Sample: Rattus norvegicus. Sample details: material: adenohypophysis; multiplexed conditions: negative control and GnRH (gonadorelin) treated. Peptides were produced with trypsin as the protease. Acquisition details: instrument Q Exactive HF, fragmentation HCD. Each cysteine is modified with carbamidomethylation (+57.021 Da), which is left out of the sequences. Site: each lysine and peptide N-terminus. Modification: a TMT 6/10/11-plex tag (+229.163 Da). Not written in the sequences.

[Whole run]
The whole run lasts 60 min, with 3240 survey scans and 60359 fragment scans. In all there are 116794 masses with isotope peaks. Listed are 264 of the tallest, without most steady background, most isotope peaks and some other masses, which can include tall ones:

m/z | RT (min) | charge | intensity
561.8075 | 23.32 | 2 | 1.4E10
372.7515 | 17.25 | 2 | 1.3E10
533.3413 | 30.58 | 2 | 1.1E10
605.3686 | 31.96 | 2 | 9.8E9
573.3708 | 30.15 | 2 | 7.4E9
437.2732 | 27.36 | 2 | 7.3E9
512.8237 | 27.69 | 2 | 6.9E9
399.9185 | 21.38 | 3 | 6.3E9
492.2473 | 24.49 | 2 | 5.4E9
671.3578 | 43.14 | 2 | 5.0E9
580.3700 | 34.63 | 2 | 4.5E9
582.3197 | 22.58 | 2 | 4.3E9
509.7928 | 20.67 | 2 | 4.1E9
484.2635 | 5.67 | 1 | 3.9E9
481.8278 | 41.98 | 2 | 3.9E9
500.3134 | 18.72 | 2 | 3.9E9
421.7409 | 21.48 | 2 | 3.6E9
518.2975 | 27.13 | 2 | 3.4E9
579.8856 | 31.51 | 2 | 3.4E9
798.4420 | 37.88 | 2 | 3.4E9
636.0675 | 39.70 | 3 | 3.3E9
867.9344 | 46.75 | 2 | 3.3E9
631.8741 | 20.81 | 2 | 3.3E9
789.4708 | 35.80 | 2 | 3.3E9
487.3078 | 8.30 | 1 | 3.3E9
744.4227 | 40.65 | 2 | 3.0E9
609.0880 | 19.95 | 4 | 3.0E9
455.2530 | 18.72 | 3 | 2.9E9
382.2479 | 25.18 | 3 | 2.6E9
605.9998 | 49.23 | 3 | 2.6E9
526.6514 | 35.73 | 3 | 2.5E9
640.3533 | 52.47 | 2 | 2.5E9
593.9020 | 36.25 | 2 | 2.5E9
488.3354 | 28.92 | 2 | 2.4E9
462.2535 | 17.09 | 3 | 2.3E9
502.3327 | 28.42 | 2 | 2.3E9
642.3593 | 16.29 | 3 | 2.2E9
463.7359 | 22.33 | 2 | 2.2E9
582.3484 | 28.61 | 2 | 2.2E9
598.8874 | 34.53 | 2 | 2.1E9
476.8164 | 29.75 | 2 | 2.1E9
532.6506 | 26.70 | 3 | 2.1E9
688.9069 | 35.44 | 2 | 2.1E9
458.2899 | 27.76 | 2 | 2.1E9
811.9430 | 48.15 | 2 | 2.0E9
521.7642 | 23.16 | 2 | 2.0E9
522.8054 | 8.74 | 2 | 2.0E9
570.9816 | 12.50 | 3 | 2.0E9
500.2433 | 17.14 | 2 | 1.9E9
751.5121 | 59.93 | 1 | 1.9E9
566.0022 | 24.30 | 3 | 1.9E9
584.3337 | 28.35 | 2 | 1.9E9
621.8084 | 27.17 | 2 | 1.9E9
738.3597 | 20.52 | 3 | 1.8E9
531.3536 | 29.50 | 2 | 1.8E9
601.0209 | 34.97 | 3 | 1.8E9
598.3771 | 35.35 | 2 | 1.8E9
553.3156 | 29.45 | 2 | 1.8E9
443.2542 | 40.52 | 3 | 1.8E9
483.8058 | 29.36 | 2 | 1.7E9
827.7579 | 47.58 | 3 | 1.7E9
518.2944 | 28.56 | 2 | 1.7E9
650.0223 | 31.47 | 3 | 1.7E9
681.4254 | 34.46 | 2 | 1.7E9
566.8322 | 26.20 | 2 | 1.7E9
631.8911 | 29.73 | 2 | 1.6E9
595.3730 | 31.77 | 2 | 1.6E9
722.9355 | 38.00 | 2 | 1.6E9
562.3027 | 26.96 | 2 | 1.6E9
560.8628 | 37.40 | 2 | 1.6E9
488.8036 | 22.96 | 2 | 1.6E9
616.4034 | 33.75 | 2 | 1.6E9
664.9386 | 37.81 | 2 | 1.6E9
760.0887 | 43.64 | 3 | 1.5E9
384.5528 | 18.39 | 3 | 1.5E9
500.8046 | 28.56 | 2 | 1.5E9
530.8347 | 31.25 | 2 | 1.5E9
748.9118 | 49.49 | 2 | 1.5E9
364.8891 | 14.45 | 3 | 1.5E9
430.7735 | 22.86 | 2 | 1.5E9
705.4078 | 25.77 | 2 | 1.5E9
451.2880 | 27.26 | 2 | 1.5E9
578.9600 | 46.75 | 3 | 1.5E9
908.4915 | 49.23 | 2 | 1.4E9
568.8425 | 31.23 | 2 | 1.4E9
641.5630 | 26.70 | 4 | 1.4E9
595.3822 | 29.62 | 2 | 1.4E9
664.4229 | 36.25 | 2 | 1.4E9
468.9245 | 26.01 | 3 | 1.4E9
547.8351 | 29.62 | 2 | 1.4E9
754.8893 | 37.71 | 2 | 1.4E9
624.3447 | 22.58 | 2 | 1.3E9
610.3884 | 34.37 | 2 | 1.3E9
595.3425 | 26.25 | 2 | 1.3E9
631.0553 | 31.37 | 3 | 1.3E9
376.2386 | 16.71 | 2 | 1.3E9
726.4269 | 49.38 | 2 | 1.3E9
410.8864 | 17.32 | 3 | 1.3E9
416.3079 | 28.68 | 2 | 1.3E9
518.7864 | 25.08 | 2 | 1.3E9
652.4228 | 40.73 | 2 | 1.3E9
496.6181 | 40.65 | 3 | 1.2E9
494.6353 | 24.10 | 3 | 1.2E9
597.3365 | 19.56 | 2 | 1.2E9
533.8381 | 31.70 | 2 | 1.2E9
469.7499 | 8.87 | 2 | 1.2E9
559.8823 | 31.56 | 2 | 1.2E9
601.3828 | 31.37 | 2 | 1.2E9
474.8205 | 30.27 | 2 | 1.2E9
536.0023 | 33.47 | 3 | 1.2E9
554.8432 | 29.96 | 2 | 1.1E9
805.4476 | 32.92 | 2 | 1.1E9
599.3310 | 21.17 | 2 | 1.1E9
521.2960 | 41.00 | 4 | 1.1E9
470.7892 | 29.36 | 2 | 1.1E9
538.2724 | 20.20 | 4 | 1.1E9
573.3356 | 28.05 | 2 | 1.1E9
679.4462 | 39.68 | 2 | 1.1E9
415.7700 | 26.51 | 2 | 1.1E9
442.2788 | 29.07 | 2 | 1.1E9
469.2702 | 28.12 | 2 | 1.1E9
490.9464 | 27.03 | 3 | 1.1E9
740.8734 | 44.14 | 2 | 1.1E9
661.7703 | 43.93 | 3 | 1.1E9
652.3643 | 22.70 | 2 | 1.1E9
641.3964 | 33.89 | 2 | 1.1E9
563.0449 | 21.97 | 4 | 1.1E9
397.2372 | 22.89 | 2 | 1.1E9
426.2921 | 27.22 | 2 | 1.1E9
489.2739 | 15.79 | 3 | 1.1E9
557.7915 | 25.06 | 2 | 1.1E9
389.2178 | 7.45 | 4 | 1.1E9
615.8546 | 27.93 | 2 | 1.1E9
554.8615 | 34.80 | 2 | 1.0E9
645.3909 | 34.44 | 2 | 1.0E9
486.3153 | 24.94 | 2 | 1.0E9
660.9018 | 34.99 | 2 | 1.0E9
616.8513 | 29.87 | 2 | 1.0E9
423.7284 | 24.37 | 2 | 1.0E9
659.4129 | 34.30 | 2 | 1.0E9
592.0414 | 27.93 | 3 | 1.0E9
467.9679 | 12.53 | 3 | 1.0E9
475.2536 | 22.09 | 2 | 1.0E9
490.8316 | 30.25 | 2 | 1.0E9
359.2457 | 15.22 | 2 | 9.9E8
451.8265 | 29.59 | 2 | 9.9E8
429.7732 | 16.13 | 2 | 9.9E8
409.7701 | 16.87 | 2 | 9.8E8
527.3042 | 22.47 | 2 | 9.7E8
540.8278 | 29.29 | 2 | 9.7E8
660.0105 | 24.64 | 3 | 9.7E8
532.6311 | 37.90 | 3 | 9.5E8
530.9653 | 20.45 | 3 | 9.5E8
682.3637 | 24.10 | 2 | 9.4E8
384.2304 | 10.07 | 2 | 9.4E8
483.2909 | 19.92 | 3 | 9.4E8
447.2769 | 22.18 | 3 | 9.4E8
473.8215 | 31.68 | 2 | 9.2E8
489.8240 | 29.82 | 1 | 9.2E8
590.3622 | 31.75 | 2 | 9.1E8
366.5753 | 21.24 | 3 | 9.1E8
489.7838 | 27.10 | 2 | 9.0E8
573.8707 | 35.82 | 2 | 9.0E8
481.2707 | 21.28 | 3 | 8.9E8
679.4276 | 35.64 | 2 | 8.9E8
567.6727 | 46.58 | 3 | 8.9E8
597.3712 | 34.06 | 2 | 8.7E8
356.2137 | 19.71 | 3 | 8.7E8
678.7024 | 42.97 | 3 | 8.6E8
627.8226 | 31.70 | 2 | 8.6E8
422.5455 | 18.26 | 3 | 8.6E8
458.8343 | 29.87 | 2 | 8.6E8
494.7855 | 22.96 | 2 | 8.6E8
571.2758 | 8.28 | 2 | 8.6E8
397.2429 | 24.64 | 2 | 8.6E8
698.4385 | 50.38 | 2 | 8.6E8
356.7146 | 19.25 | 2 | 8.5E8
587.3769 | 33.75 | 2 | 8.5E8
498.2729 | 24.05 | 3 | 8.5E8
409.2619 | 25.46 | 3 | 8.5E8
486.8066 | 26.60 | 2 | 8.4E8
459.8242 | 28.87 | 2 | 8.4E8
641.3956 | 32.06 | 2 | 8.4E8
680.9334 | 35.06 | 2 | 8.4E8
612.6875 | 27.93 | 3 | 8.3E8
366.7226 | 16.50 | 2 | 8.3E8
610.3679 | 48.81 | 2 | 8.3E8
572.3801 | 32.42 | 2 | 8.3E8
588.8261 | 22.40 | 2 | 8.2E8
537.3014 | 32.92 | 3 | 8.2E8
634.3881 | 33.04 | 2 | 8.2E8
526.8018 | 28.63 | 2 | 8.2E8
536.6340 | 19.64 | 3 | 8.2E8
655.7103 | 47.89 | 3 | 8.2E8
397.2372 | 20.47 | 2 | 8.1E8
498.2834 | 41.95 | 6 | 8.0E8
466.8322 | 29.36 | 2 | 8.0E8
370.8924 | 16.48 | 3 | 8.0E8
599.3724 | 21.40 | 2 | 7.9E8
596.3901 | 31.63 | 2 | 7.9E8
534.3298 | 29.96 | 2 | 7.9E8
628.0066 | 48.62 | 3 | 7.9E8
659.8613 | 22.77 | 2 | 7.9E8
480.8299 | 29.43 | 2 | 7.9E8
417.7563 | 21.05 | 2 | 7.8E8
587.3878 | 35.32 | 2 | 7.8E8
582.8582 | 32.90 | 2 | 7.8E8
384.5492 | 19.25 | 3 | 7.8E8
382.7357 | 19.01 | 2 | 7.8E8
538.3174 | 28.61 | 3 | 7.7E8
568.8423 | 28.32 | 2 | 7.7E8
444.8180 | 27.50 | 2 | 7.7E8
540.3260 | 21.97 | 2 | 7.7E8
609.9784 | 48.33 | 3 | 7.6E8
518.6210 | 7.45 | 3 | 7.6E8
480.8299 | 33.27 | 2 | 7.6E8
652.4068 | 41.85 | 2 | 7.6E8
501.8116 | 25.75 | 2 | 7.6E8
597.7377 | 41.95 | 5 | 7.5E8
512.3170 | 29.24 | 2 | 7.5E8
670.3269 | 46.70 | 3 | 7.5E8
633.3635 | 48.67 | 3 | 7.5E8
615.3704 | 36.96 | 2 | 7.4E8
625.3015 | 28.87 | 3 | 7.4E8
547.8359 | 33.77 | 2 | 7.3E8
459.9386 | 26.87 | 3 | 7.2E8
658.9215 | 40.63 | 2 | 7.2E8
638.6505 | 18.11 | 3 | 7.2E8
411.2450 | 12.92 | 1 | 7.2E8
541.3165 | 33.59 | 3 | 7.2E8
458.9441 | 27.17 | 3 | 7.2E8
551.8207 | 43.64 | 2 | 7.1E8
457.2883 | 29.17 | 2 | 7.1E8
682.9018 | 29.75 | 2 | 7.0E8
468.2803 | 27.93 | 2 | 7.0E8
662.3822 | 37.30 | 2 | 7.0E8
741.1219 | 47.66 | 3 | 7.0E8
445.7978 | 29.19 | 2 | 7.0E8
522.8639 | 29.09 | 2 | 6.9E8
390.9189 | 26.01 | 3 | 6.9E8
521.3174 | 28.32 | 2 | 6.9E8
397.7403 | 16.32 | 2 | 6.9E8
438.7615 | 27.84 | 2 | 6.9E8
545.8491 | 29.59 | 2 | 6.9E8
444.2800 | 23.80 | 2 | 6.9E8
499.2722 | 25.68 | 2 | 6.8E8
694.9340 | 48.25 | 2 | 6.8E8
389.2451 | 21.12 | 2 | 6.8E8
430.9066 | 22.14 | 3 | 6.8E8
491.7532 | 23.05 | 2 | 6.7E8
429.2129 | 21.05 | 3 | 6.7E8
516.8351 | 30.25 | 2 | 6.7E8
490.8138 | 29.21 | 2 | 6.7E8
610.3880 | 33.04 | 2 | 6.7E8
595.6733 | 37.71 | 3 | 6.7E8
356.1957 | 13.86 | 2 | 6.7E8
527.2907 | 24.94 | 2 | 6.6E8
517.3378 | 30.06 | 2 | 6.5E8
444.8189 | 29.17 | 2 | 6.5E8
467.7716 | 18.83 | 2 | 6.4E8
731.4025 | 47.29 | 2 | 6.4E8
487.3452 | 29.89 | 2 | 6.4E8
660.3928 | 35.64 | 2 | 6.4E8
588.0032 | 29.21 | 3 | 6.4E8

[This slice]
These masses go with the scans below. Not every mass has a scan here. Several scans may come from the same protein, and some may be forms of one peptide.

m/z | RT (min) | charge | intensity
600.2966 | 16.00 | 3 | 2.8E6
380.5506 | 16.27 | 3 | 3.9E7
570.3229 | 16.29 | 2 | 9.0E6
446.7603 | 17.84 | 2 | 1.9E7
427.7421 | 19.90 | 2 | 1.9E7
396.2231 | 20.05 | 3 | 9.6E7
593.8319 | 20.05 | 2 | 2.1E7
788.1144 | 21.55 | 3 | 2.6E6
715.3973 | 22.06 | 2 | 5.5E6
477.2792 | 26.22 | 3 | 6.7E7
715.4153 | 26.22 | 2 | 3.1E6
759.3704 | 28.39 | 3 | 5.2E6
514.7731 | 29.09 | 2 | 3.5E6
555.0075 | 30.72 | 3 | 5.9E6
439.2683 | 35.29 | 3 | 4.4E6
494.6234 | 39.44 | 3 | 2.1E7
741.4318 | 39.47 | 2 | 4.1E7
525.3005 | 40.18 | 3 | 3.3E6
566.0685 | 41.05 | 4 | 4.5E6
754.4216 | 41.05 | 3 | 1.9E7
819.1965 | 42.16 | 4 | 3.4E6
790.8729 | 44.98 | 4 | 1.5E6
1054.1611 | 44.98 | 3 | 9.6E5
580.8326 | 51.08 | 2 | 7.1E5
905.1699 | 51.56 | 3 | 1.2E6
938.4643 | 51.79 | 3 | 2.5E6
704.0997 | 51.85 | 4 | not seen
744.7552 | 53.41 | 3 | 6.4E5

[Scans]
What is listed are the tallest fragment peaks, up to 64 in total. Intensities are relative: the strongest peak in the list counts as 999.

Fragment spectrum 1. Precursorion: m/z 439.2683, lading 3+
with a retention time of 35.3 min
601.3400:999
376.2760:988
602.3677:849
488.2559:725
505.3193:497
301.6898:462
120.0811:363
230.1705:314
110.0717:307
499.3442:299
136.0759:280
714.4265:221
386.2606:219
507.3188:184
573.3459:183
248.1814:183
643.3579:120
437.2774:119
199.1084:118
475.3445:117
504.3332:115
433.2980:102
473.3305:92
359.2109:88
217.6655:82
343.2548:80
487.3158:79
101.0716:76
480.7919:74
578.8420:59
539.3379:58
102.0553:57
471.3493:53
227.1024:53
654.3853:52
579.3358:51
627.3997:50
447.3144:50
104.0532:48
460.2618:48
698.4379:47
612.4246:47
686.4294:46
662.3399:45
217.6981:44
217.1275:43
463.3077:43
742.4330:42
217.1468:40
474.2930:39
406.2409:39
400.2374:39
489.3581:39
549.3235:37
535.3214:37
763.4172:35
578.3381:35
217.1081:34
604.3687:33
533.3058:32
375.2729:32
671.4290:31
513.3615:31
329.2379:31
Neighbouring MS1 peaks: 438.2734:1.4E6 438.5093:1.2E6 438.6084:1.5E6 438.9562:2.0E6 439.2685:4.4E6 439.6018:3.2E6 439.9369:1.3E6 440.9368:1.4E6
Leading candidate: EELIPEK 0.90 / EELLPEK 0.05
Leucine and isoleucine cannot be told apart here.
Fragment matches (best match): {"y1": 376.2760, "y2": 505.3193, "y3": 602.3677, "y3++": 301.6898, "b1": 359.2109, "b2": 488.2559, "b3": 601.3400, "b4": 714.4265, "a2": 460.2618, "a3": 573.3459, "a4": 686.4294, "int PE-CO": 199.1084, "int PE": 227.1024, "immonium E": 102.0553, "cleaved tag": 230.1705}

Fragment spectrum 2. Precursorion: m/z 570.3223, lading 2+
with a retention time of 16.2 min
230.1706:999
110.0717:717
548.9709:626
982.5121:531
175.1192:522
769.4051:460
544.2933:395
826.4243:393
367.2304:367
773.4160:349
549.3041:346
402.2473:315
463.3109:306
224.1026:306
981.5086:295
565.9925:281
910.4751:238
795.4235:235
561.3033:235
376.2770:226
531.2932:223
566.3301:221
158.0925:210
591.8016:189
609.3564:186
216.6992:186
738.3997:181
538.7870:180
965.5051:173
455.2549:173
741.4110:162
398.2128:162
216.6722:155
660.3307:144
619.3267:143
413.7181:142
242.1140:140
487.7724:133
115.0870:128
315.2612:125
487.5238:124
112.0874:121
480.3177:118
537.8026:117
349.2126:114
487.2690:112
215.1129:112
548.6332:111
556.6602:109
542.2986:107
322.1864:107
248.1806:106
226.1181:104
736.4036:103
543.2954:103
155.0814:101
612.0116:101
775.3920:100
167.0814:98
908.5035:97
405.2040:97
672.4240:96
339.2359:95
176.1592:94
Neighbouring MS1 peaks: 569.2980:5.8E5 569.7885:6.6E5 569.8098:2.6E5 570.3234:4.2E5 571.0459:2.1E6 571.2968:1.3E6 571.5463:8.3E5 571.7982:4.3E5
Leading candidate: HIEEGLGR 0.99
Fragment matches: {"y1": 175.1192, "y4": 402.2473, "y5": 531.2932, "y6": 660.3307, "y7": 773.4160, "b1": 367.2304, "b2": 480.3177, "b3": 609.3564, "b4": 738.3997, "b5": 795.4235, "b5++": 398.2128, "b6": 908.5035, "y1-NH3": 158.0925, "y2-NH3": 215.1129, "a1": 339.2359, "immonium H": 110.0717, "immonium R-NH3": 112.0874, "cleaved tag": 230.1706}

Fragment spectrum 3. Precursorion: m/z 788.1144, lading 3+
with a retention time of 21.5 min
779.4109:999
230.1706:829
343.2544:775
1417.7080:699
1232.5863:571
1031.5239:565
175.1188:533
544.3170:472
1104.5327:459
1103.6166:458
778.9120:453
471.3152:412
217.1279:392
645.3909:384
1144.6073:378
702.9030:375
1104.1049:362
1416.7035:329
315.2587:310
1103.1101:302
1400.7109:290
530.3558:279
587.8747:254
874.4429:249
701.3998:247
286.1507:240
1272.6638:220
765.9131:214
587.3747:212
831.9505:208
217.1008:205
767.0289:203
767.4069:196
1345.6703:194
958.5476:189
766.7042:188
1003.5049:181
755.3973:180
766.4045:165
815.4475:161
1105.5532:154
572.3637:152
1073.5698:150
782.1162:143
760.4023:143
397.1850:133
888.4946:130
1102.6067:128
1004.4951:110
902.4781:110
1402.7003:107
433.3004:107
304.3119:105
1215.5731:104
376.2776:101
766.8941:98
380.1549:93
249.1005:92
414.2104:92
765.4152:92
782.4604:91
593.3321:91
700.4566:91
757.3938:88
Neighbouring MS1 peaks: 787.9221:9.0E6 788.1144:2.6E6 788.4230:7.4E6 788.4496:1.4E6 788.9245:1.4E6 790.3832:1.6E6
Leading candidate: KKDDDDEEIGGPK 0.99
Fragment matches: {"y1": 376.2776, "y3": 530.3558, "y4": 587.3747, "y5": 700.4566, "y7": 958.5476, "y8": 1073.5698, "b4++": 587.8747, "b5++": 645.3909, "b6++": 702.9030, "b8++": 831.9505, "b9++": 888.4946, "parent-H2O+++": 782.1162, "cleaved tag": 230.1706}
Probably mixed in: LQTENSELQQR, charge 2, m/z 787.92; its peaks: y1 175.1188, b2 471.3152, b3 572.3637, y6 760.4023, b5 815.4475, y7 874.4429, b6 902.4781, b7 1031.5239, y9 1104.5327, b8 1144.6073, y10 1232.5863, b9 1272.6638

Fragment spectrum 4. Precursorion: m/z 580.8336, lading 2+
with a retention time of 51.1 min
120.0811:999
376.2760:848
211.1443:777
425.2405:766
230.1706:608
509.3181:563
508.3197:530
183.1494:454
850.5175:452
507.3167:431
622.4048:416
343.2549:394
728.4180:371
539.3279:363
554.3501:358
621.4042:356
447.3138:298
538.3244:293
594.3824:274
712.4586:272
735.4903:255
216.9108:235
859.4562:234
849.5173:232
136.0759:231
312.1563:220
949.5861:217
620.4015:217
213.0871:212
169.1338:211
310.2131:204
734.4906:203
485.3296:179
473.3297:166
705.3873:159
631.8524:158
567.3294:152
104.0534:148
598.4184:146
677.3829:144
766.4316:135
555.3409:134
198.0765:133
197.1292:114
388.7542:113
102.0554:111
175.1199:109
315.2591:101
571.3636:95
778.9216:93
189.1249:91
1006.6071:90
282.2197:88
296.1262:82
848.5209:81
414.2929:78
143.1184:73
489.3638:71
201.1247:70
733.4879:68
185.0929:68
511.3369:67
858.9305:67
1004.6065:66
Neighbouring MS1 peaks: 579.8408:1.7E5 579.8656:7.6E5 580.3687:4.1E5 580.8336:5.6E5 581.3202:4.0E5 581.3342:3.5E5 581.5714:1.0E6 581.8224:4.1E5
Leading candidate: QLQEMLGL 0.10 / QIQEMLGL 0.10 / something unlisted 0.80
Leucine and isoleucine cannot be told apart here.
Fragment matches (best match): {"y2": 189.1249, "b4": 728.4180, "b5": 859.4562, "immonium E": 102.0554, "immonium M": 104.0534, "cleaved tag": 230.1706}

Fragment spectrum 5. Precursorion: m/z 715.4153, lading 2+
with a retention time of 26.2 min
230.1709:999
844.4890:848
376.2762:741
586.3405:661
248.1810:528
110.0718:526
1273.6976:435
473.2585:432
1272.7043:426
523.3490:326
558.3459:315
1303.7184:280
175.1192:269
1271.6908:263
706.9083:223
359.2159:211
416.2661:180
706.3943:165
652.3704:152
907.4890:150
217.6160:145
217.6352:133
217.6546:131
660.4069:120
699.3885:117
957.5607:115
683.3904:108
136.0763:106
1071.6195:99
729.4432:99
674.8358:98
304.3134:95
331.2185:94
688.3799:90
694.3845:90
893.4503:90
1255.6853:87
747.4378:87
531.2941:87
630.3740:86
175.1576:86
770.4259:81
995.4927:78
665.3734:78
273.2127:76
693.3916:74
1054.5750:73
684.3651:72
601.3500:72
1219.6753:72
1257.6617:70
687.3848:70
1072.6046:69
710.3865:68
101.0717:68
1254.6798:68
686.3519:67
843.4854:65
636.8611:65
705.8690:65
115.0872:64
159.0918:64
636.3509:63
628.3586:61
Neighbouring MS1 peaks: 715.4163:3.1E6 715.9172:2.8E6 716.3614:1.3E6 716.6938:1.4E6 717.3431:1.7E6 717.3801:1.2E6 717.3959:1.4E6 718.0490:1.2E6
Leading candidate: ENLPSHFK 0.99
Fragment matches: {"y1": 376.2762, "y2": 523.3490, "y3": 660.4069, "y4": 747.4378, "y5": 844.4890, "y7": 1071.6195, "b1": 359.2159, "b2": 473.2585, "b3": 586.3405, "b4": 683.3904, "b5": 770.4259, "b6": 907.4890, "a1": 331.2185, "a3": 558.3459, "parent-NH3++": 706.9083, "immonium H": 110.0718, "cleaved tag": 230.1709}

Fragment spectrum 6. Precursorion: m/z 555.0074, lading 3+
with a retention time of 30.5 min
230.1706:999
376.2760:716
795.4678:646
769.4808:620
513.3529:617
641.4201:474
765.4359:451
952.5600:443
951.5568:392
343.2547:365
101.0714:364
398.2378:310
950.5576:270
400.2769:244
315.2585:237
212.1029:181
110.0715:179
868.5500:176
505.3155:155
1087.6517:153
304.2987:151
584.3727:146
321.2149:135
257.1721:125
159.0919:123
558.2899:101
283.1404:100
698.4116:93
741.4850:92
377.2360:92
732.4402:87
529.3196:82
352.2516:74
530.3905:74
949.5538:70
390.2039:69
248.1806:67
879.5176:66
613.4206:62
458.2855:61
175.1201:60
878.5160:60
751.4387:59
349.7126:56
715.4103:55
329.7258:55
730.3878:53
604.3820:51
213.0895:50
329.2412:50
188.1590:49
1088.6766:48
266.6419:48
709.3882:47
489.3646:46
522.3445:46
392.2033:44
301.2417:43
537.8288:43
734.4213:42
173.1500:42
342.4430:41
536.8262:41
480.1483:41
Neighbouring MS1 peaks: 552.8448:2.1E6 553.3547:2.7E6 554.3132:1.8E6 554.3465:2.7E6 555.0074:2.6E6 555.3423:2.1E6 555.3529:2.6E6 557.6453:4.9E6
Leading candidate: GLLQQVPNAHK 0.98
Fragment matches: {"y1": 376.2760, "y2++": 257.1721, "y3": 584.3727, "y4": 698.4116, "y4++": 349.7126, "y5": 795.4678, "y5++": 398.2378, "b2": 400.2769, "b4": 641.4201, "b5": 769.4808, "b6": 868.5500, "a4": 613.4206, "a5": 741.4850, "int PNA": 283.1404, "immonium Q": 101.0714, "immonium H": 110.0715, "cleaved tag": 230.1706}

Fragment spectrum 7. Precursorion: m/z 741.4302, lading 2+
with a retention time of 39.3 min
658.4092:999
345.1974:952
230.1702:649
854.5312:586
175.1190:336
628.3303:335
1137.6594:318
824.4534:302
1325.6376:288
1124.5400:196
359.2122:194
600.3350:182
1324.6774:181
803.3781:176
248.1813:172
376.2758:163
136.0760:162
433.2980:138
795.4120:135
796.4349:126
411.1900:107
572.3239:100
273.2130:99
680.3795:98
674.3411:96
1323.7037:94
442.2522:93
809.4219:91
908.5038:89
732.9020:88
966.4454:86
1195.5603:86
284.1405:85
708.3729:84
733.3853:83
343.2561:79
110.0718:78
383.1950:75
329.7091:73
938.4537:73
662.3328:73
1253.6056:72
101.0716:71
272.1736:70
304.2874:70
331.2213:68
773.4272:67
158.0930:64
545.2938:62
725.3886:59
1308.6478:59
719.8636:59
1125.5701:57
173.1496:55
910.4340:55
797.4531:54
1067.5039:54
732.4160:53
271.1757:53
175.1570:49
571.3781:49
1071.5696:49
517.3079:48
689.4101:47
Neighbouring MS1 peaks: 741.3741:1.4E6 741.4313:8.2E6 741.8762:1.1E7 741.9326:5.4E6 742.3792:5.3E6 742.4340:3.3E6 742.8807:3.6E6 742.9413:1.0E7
Leading candidate: DPWPVPQGK 0.99
Fragment matches: {"y1": 376.2758, "y2": 433.2980, "y4": 658.4092, "y4++": 329.7091, "y6": 854.5312, "y8": 1137.6594, "b1": 345.1974, "b2": 442.2522, "b3": 628.3303, "b4": 725.3886, "b5": 824.4534, "a3": 600.3350, "int PW": 284.1405, "immonium Q": 101.0716, "cleaved tag": 230.1702}

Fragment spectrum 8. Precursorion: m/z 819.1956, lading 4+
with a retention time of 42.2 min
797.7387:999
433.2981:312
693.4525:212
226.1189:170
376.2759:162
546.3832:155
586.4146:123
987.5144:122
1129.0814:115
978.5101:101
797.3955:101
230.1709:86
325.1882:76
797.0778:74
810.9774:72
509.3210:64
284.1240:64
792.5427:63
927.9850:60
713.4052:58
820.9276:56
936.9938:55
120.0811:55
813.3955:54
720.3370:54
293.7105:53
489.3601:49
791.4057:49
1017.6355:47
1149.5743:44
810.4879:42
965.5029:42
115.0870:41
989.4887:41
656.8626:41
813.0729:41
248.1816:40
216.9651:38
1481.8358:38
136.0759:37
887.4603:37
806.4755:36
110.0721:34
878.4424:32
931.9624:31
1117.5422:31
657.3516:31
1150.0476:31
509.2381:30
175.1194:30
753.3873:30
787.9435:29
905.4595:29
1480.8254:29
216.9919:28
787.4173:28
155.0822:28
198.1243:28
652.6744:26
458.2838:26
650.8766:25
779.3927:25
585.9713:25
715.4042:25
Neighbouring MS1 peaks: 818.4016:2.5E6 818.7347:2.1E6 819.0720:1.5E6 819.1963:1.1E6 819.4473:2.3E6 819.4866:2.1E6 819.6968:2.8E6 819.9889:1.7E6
Leading candidate: EKIEGCHICTSVTPGEPQVFLGK 0.90
Fragment matches: {"y1": 376.2759, "y2": 433.2981, "y3": 546.3832, "y4": 693.4525, "y7": 1017.6355, "y7++": 509.3210, "y10++": 650.8766, "b7++": 656.8626, "b8++": 713.4052, "b11++": 887.4603, "b12++": 936.9938, "b13++": 987.5144, "b16++": 1129.0814, "y19-H2O++": 1149.5743, "b11-H2O++": 878.4424, "b12-H2O++": 927.9850, "b13-H2O++": 978.5101, "int PGE": 284.1240, "int PQV": 325.1882, "int PGEPQ": 509.2381, "immonium H": 110.0721, "immonium F": 120.0811, "cleaved tag": 230.1709}

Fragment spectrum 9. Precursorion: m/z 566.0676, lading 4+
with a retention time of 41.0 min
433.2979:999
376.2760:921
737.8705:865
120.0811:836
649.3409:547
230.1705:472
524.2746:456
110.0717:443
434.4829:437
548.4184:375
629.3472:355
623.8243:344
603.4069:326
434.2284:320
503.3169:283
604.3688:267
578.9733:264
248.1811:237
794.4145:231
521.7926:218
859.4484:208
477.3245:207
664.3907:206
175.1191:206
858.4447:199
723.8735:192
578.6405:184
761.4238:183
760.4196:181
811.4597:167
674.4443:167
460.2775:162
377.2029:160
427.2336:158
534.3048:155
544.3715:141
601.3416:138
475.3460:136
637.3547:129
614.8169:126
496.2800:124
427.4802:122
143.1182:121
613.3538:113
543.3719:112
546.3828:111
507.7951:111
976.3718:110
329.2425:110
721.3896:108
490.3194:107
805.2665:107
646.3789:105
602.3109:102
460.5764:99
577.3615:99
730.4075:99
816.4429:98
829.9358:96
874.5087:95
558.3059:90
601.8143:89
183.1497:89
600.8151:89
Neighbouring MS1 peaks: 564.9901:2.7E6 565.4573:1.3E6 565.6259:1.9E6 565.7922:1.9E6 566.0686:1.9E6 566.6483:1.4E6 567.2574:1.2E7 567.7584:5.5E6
Leading candidate: NFRPGTENTPMIAGLGK 0.90
Fragment matches: {"y1": 376.2760, "y2": 433.2979, "y3": 546.3828, "y4": 603.4069, "y5": 674.4443, "b9++": 623.8243, "b11++": 737.8705, "b12++": 794.4145, "b13++": 829.9358, "b14++": 858.4447, "b9-H2O++": 614.8169, "immonium F": 120.0811, "cleaved tag": 230.1705}

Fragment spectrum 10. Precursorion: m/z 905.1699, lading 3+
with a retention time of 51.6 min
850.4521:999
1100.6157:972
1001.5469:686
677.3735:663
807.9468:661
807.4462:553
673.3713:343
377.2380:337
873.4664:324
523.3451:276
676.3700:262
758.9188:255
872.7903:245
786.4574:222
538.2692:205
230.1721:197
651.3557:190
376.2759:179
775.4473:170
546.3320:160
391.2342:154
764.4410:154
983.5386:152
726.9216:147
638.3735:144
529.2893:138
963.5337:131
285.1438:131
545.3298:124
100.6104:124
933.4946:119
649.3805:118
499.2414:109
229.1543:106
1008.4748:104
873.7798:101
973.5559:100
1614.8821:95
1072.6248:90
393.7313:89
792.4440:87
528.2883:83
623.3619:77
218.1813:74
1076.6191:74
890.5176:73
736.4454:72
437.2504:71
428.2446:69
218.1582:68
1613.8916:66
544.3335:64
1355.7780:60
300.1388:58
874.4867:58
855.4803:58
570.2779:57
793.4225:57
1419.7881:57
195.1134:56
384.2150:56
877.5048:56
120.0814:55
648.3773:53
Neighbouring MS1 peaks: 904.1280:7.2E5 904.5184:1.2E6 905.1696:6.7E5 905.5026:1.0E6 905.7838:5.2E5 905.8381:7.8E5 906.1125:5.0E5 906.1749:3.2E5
Leading candidate: SINELSQVPPPVM[+15.9949]LLPDDFK 0.80 / SINELSQVPPP[+15.9949]VMLLPDDFK 0.15
These differ only in where the modification sits.
Fragment matches (best match): {"y1": 376.2759, "y2": 523.3451, "y3": 638.3735, "y5": 850.4521, "y6": 963.5337, "y7": 1076.6191, "y10": 1419.7881, "y11++": 758.9188, "y12": 1613.8916, "y12++": 807.4462, "b3": 544.3335, "b4": 673.3713, "b5": 786.4574, "b7": 1001.5469, "b8": 1100.6157, "y10-CH4SO": 1355.7780, "y11-CH4SO++": 726.9216, "y12-CH4SO++": 775.4473, "b6-H2O": 855.4803, "b7-H2O": 983.5386, "a7": 973.5559, "a8": 1072.6248, "int PP": 195.1134, "int VPPP": 391.2342, "int PPPVM[+15.9949]": 538.2692, "int PPPVM[+15.9949]L": 651.3557, "immonium F": 120.0814, "cleaved tag": 230.1721, "y12++ iso1": 807.9468, "y12 iso1": 1614.8821}

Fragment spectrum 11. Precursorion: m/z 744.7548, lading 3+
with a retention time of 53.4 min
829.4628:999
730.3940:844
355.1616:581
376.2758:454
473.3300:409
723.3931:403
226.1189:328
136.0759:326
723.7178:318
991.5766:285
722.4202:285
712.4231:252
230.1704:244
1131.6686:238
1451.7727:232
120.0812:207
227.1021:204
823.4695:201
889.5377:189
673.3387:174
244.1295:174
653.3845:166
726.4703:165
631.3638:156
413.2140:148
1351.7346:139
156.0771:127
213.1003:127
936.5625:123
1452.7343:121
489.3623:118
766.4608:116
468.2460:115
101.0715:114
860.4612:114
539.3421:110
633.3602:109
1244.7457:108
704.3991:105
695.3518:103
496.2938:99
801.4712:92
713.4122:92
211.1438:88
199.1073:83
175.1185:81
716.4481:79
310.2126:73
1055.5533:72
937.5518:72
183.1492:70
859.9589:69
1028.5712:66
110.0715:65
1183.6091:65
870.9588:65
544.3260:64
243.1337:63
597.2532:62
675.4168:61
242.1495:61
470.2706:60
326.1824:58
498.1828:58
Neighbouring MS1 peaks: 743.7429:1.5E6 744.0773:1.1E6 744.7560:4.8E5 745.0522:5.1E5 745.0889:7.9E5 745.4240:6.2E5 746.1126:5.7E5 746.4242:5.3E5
Leading candidate: SLNADVPEQLITPLVSLGH 0.99
Fragment matches: {"y1": 156.0771, "y2": 213.1003, "y3": 326.1824, "y4": 413.2140, "y7": 722.4202, "y8": 823.4695, "y9": 936.5625, "b3": 544.3260, "b5": 730.3940, "b6": 829.4628, "b8": 1055.5533, "b9": 1183.6091, "a6": 801.4712, "int PLV": 310.2126, "int PEQ": 355.1616, "int PEQL": 468.2460, "immonium Q": 101.0715, "immonium H": 110.0715, "cleaved tag": 230.1704}

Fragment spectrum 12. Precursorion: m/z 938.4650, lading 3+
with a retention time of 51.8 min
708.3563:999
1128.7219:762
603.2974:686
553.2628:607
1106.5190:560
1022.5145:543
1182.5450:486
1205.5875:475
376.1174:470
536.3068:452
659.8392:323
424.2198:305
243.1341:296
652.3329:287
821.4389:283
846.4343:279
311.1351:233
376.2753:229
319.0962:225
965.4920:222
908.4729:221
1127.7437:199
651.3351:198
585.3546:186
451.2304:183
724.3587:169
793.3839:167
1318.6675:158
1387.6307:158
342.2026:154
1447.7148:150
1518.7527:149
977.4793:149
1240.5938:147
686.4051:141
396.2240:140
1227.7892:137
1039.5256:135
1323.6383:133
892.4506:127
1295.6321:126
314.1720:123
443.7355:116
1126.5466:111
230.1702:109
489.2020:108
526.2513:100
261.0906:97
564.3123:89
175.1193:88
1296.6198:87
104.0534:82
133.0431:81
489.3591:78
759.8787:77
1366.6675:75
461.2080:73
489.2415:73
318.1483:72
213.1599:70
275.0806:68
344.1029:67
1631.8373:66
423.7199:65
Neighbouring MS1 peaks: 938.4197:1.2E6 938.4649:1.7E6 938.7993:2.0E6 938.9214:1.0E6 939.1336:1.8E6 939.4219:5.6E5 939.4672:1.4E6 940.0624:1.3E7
Leading candidate: NLQTCMEVLEALCGGSLGDCK 0.99
Fragment matches: {"y1": 376.2753, "y2": 536.3068, "y3": 651.3351, "y4": 708.3563, "y5": 821.4389, "y6": 908.4729, "y7": 965.4920, "y8": 1022.5145, "y9": 1182.5450, "y10": 1295.6321, "y11": 1366.6675, "b3": 585.3546, "b4": 686.4051, "b5": 846.4343, "b6": 977.4793, "b7": 1106.5190, "b8": 1205.5875, "b9": 1318.6675, "b10": 1447.7148, "b11": 1518.7527, "b12": 1631.8373, "int VL": 213.1599, "int LE": 243.1341, "int ME": 261.0906, "int CGG": 275.0806, "int LEA": 314.1720, "int EVL": 342.2026, "immonium M": 104.0534, "immonium C(cam)": 133.0431, "cleaved tag": 230.1702}

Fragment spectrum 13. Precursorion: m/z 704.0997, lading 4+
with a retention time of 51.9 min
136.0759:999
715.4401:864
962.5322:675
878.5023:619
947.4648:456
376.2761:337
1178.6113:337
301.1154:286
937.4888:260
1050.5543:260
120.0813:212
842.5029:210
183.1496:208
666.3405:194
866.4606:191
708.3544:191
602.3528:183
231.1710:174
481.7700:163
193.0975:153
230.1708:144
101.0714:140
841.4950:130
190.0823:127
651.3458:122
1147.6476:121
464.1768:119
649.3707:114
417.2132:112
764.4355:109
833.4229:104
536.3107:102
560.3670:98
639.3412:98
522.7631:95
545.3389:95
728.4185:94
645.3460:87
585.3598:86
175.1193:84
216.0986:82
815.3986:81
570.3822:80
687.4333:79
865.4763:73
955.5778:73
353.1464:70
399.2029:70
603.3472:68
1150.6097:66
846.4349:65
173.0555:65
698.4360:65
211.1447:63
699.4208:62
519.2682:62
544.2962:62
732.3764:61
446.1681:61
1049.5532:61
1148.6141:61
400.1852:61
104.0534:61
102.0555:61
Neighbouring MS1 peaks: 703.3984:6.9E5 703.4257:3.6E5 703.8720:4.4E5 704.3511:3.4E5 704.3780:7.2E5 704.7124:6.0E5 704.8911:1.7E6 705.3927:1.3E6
Same neutral mass as scan 12, at another charge and at about the same time. The peaks in common include that scan's b3, b5, y1, y2, y3 and y4.
Leading candidate: NLQTCMEVLEALCGGSLGDCK 0.90
Fragment matches: {"y1": 376.2761, "y2": 536.3107, "y3": 651.3458, "y4": 708.3544, "b3": 585.3598, "b5": 846.4349, "y7-H2O": 947.4648, "immonium Q": 101.0714, "immonium E": 102.0555, "immonium M": 104.0534, "cleaved tag": 230.1708}

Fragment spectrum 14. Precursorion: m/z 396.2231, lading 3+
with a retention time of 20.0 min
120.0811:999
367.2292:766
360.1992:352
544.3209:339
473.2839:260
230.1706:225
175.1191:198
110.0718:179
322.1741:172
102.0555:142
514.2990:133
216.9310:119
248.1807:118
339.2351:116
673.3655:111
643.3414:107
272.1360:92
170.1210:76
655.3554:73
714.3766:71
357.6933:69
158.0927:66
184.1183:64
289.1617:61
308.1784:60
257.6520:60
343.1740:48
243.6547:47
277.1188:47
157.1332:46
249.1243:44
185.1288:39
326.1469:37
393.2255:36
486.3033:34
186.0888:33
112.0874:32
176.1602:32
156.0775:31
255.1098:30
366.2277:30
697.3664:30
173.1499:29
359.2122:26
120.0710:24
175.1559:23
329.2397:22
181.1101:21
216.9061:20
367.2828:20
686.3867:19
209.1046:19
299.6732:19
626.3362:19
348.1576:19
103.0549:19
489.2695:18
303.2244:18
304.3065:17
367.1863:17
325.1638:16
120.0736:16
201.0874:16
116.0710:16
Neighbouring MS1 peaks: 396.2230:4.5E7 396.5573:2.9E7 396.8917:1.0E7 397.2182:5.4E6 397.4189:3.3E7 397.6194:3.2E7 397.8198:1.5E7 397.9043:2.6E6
Leading candidate: HFEALANR 0.99
Fragment matches: {"y1": 175.1191, "y2": 289.1617, "y3": 360.1992, "y4": 473.2839, "y5": 544.3209, "y6": 673.3655, "b1": 367.2292, "b1++": 184.1183, "b2": 514.2990, "b2++": 257.6520, "b3": 643.3414, "b3++": 322.1741, "b4": 714.3766, "b4++": 357.6933, "y1-NH3": 158.0927, "y2-NH3": 272.1360, "y3-NH3": 343.1740, "y6-H2O": 655.3554, "a1": 339.2351, "a2": 486.3033, "a4": 686.3867, "int AL-CO": 157.1332, "int AL": 185.1288, "int AN": 186.0888, "int EA": 201.0874, "int FE-CO": 249.1243, "int FE": 277.1188, "int FEA": 348.1576, "immonium E": 102.0555, "immonium H": 110.0718, "immonium R-NH3": 112.0874, "immonium F": 120.0811, "cleaved tag": 230.1706}

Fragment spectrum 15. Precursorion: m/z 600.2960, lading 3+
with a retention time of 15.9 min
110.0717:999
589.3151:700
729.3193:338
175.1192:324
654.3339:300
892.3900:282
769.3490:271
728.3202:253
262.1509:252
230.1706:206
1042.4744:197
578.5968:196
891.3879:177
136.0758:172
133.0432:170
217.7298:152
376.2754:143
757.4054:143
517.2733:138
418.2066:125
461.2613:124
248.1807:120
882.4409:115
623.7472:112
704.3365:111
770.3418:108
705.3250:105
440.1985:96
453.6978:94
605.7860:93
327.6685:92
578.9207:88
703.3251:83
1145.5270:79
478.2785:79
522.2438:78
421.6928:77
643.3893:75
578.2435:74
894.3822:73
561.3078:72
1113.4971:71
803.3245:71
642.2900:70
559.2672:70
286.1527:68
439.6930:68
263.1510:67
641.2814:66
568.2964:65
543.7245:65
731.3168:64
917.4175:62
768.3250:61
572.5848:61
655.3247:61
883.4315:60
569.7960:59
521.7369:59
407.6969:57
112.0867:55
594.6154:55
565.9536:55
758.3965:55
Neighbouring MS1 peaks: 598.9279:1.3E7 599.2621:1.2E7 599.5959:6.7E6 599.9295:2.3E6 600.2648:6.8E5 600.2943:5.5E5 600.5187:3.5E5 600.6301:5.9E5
Leading candidate: SGSQPACLDHVQDR 0.99
Fragment matches: {"y1": 175.1192, "y3": 418.2066, "y4": 517.2733, "y5": 654.3339, "y5++": 327.6685, "y6": 769.3490, "y7": 882.4409, "y8": 1042.4744, "y8++": 521.7369, "y9": 1113.4971, "y10++": 605.7860, "b3": 461.2613, "b4": 589.3151, "b6": 757.4054, "b7": 917.4175, "b9": 1145.5270, "y12-H2O++": 704.3365, "parent-NH3+++": 594.6154, "immonium H": 110.0717, "immonium R-NH3": 112.0867, "immonium C(cam)": 133.0432, "cleaved tag": 230.1706}

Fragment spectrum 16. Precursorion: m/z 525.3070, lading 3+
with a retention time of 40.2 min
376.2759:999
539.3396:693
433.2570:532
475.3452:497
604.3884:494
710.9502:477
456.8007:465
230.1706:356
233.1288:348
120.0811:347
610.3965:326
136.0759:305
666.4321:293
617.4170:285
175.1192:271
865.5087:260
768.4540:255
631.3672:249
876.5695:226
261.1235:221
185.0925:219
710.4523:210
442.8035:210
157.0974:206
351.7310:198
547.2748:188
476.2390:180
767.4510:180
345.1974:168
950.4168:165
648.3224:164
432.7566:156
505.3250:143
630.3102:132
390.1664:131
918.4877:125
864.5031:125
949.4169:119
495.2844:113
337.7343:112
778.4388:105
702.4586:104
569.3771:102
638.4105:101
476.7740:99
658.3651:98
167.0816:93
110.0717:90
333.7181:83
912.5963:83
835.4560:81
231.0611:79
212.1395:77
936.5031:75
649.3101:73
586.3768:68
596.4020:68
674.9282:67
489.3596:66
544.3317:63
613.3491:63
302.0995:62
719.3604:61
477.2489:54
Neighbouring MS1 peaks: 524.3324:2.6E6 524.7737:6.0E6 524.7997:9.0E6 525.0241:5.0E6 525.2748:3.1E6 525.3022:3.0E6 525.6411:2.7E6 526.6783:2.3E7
Leading candidate: IGSGSFGTVYK 0.99
Fragment matches: {"y1": 376.2759, "y2": 539.3396, "y3": 638.4105, "b4": 544.3317, "b5": 631.3672, "b6": 778.4388, "b7": 835.4560, "b8": 936.5031, "b5-H2O": 613.3491, "b8-H2O": 918.4877, "immonium F": 120.0811, "immonium Y": 136.0759, "cleaved tag": 230.1706}

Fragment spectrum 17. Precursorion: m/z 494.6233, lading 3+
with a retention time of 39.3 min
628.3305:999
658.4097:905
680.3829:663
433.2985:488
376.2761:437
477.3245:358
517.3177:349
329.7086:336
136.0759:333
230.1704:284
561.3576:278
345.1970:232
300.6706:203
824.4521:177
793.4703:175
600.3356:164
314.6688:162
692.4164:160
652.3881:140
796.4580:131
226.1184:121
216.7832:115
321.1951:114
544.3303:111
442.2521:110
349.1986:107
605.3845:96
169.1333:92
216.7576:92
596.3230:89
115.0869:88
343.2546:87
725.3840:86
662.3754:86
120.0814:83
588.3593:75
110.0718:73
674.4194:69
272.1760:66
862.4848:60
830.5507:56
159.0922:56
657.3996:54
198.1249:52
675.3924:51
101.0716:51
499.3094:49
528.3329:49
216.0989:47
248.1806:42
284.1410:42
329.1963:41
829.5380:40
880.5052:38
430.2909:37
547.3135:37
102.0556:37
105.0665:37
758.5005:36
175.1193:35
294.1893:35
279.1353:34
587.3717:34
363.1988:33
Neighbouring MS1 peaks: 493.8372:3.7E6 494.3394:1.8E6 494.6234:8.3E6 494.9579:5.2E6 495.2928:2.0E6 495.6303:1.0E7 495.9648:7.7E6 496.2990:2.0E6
Same neutral mass as scan 7, in a different charge state and at about the same time. Shared peaks include that scan's b2, b3, b4, b5, y1, y2, y4 and y4++.
Leading candidate: DPWPVPQGK 0.99
Fragment matches: {"y1": 376.2761, "y2": 433.2985, "y3": 561.3576, "y4": 658.4097, "y4++": 329.7086, "b1": 345.1970, "b2": 442.2521, "b3": 628.3305, "b4": 725.3840, "b5": 824.4521, "y3-NH3": 544.3303, "y4-NH3++": 321.1951, "a3": 600.3356, "a5": 796.4580, "int PQ-CO": 198.1249, "int PQ": 226.1184, "int PW": 284.1410, "immonium Q": 101.0716, "immonium W": 159.0922, "cleaved tag": 230.1704}

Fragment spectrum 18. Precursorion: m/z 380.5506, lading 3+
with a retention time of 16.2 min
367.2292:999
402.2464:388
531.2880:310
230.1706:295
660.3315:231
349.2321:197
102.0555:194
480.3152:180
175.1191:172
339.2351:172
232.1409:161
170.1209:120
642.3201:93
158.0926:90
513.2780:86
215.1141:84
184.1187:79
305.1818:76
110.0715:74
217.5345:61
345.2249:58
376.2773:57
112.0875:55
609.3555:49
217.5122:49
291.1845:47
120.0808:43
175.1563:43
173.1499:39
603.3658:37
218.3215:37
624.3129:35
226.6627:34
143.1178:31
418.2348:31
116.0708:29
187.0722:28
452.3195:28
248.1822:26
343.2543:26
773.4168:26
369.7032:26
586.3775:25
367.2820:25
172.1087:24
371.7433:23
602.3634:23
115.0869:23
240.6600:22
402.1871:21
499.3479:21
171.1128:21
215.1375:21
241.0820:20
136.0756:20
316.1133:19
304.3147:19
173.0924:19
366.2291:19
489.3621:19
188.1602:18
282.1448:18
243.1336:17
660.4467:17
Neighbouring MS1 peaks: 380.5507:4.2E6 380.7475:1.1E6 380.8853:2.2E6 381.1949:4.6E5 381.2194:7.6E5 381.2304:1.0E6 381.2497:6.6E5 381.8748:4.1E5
The same neutral mass as scan 2, at another charge and at about the same time. Recurring here: scan 2's b1, b2, b3, y1, y4, y5, y6 and y7.
Leading candidate: HIEEGLGR 0.99
Fragment matches: {"y1": 175.1191, "y2": 232.1409, "y3": 345.2249, "y4": 402.2464, "y5": 531.2880, "y6": 660.3315, "y7": 773.4168, "b1": 367.2292, "b1++": 184.1187, "b2": 480.3152, "b2++": 240.6600, "b3": 609.3555, "b3++": 305.1818, "b4++": 369.7032, "y1-NH3": 158.0926, "y2-NH3": 215.1141, "y5-H2O": 513.2780, "y6-H2O": 642.3201, "a1": 339.2351, "a2": 452.3195, "int GL-CO": 143.1178, "int GL": 171.1128, "int EG": 187.0722, "int IE-CO": 215.1375, "int IE": 243.1336, "int EEG": 316.1133, "immonium E": 102.0555, "immonium H": 110.0715, "immonium R-NH3": 112.0875, "cleaved tag": 230.1706}

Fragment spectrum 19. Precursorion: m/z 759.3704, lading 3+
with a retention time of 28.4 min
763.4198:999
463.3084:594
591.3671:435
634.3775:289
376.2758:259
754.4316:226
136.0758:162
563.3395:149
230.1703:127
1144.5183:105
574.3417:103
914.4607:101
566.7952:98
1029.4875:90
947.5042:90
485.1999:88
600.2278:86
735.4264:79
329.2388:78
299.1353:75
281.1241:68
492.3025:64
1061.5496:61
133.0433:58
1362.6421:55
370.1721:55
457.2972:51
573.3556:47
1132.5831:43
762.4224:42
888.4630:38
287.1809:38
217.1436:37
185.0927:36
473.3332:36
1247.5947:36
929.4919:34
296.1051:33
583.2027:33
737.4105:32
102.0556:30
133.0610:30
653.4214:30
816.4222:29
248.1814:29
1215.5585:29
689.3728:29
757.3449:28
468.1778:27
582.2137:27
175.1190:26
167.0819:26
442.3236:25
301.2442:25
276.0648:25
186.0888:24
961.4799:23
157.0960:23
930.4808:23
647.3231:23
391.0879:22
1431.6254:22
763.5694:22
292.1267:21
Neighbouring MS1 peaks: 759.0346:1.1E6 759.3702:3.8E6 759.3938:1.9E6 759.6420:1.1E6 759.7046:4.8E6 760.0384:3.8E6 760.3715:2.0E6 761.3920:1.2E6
Leading candidate: VYAAEPSNADDCYQSK 0.99
Fragment matches: {"y1": 376.2758, "y2": 463.3084, "y3": 591.3671, "y4": 754.4316, "y5": 914.4607, "y6": 1029.4875, "y7": 1144.5183, "y8": 1215.5585, "y11++": 757.3449, "b1": 329.2388, "b2": 492.3025, "b3": 563.3395, "b4": 634.3775, "b5": 763.4198, "b7": 947.5042, "b8": 1061.5496, "b9": 1132.5831, "b11": 1362.6421, "y3-H2O": 573.3556, "y3-NH3": 574.3417, "y3-H2O++": 287.1809, "y4-NH3": 737.4105, "b7-H2O": 929.4919, "a1": 301.2442, "a5": 735.4264, "int PS-CO": 157.0960, "int PS-H2O": 167.0819, "int PS": 185.0927, "int NA": 186.0888, "int DC": 276.0648, "int PSN-H2O": 281.1241, "int PSN": 299.1353, "int PSNA": 370.1721, "int PSNAD": 485.1999, "int PSNADD": 600.2278, "immonium E": 102.0556, "immonium C(cam)": 133.0433, "immonium Y": 136.0758, "cleaved tag": 230.1703}

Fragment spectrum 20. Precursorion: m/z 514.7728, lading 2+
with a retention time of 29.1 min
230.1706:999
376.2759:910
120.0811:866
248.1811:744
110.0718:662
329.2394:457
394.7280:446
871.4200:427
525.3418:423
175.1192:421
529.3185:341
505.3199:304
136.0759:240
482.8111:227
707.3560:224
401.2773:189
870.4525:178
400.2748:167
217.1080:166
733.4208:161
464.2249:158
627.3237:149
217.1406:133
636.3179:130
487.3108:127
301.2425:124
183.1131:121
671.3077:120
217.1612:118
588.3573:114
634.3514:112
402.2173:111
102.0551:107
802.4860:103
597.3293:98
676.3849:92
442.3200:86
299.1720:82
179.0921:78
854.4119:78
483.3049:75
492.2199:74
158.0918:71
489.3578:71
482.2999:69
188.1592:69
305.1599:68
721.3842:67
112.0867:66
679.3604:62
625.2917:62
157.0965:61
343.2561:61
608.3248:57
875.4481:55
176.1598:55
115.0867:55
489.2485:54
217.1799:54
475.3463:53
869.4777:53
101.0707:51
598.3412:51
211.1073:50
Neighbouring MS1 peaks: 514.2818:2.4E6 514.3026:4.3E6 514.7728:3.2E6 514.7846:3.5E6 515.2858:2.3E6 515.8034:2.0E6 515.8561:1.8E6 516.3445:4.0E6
Leading candidate: GDSFAFR 0.65 / something unlisted 0.35
Fragment matches: {"y1": 175.1192, "y5": 627.3237, "b2": 402.2173, "b3": 489.2485, "b4": 636.3179, "b5": 707.3560, "y1-NH3": 158.0918, "y2-NH3": 305.1599, "a4": 608.3248, "a5": 679.3604, "immonium R-NH3": 112.0867, "immonium F": 120.0811, "cleaved tag": 230.1706}

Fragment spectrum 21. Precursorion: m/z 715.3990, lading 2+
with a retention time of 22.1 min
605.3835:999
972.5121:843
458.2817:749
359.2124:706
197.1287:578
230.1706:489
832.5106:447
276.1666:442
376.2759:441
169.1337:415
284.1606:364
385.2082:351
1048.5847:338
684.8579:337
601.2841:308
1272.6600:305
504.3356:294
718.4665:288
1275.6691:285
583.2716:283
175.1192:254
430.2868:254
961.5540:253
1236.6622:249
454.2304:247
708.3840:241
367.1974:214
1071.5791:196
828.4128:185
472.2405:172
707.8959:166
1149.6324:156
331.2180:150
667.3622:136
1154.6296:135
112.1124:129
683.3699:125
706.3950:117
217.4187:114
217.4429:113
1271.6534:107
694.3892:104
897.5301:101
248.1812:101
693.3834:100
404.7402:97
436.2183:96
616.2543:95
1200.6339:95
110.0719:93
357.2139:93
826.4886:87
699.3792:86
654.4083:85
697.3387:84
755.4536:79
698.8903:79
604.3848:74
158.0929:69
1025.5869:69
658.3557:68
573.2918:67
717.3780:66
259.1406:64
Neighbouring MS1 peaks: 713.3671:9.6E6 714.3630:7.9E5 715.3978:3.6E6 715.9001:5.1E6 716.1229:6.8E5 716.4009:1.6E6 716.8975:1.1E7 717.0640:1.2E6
Leading candidate: EVPVTAAQETR 0.99
Fragment matches: {"y1": 175.1192, "y2": 276.1666, "y9": 972.5121, "y10": 1071.5791, "b1": 359.2124, "b2": 458.2817, "b4": 654.4083, "b5": 755.4536, "b6": 826.4886, "b7": 897.5301, "b8": 1025.5869, "b9": 1154.6296, "y1-NH3": 158.0929, "y2-NH3": 259.1406, "a1": 331.2180, "a2": 430.2868, "parent-H2O++": 706.3950, "cleaved tag": 230.1706}

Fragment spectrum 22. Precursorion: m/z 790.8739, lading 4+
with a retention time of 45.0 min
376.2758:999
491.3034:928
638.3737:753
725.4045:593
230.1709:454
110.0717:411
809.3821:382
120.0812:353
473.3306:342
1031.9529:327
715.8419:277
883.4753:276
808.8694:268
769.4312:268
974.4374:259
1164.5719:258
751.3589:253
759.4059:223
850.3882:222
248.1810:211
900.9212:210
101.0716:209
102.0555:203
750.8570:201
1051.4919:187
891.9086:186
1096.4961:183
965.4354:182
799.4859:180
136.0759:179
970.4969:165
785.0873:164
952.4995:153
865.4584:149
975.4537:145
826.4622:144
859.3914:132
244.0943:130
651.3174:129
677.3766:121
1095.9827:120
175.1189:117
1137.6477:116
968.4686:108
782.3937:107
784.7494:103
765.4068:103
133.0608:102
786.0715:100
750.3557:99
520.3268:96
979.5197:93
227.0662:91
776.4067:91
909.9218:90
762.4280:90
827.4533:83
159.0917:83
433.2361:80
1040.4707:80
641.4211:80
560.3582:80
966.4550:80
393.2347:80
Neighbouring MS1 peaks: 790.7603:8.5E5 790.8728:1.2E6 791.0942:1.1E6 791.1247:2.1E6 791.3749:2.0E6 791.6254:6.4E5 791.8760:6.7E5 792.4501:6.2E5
Leading candidate: MWFDNQIHEADTTEDQSGTSFDK 0.99
Fragment matches: {"y1": 376.2758, "y2": 491.3034, "y3": 638.3737, "y4": 725.4045, "y5": 826.4622, "y6": 883.4753, "y7": 970.4969, "b4": 809.3821, "b6": 1051.4919, "b7": 1164.5719, "b8++": 651.3174, "b9++": 715.8419, "b10++": 751.3589, "b11++": 808.8694, "b12++": 859.3914, "b13++": 909.9218, "b14++": 974.4374, "b15++": 1031.9529, "b16++": 1095.9827, "y6-H2O": 865.4584, "y6-H2O++": 433.2361, "y7-H2O": 952.4995, "b12-H2O++": 850.3882, "b13-H2O++": 900.9212, "b14-H2O++": 965.4354, "int DQ": 244.0943, "immonium Q": 101.0716, "immonium E": 102.0555, "immonium H": 110.0717, "immonium F": 120.0812, "immonium W": 159.0917, "cleaved tag": 230.1709}

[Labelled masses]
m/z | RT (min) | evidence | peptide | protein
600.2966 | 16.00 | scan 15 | SGSQPACLDHVQDR | Bcar3
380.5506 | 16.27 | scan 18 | HIEEGLGR | Mfn2
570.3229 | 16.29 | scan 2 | HIEEGLGR | Mfn2
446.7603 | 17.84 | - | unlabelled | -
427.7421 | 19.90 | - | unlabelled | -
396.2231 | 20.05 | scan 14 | HFEALANR | Sec23a
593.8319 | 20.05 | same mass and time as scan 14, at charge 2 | HFEALANR | Sec23a
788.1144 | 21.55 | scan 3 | KKDDDDEEIGGPK | Naa15
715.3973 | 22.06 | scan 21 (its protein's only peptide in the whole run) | EVPVTAAQETR | Senp1 (rests on one peptide)
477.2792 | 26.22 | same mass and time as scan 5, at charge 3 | ENLPSHFK | Pip4k2c
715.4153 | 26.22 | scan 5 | ENLPSHFK | Pip4k2c
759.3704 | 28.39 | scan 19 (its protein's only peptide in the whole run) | VYAAEPSNADDCYQSK | Srr (rests on one peptide)
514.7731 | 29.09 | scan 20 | GDSFAFR (uncertain) | Bcar3, if the peptide is right
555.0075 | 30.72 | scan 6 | GLLQQVPNAHK | Kif21a
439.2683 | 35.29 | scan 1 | EELIPEK | Naa15
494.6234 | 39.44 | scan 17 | DPWPVPQGK | Sec23a
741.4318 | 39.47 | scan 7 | DPWPVPQGK | Sec23a
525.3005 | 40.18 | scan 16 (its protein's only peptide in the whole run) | IGSGSFGTVYK | Raf1 (rests on one peptide)
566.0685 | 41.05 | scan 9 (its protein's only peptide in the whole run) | NFRPGTENTPMIAGLGK | Scly (rests on one peptide)
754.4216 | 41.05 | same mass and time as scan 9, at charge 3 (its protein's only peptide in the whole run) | NFRPGTENTPMIAGLGK | Scly (rests on one peptide)
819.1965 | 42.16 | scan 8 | EKIEGCHICTSVTPGEPQVFLGK | Kif21a
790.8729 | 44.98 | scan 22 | MWFDNQIHEADTTEDQSGTSFDK | Atp1a3
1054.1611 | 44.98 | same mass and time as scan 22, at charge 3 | MWFDNQIHEADTTEDQSGTSFDK | Atp1a3
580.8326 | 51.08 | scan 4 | QLQEMLGL (only a guess) | Sec23a, if the peptide is right
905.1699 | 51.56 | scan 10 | SINELSQVPPPVM[+15.9949]LLPDDFK (site uncertain) | Pip4k2c
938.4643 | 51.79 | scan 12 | NLQTCMEVLEALCGGSLGDCK | Naa15
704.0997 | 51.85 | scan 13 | NLQTCMEVLEALCGGSLGDCK | Naa15
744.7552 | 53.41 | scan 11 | SLNADVPEQLITPLVSLGH | Pds5a

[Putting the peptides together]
- Scans 1, 3, 12 and 13: 3 peptides of N(alpha)-acetyltransferase 15, NatA auxiliary subunit (Naa15, D3ZD89). These scans cover residues 627-646 and 797-817 of its 865 residues.
- Scans 5 and 10: 2 peptides of Phosphatidylinositol 5-phosphate 4-kinase type-2 gamma (Pip4k2c, O88370). These scans cover residues 58-77 and 92-99 of its 420 residues.
- Scans 6 and 8: 2 peptides of Kinesin-like protein KIF21A (Kif21a, D3ZCG2). These scans cover residues 23-45 and 1572-1582 of its 1672 residues.
- Scans 7, 14 and 17: 2 peptides of Protein transport protein SEC23 (Sec23a, F7F6X6). These scans cover residues 250-258 and 330-337 of its 765 residues. Scan 4 may belong here too.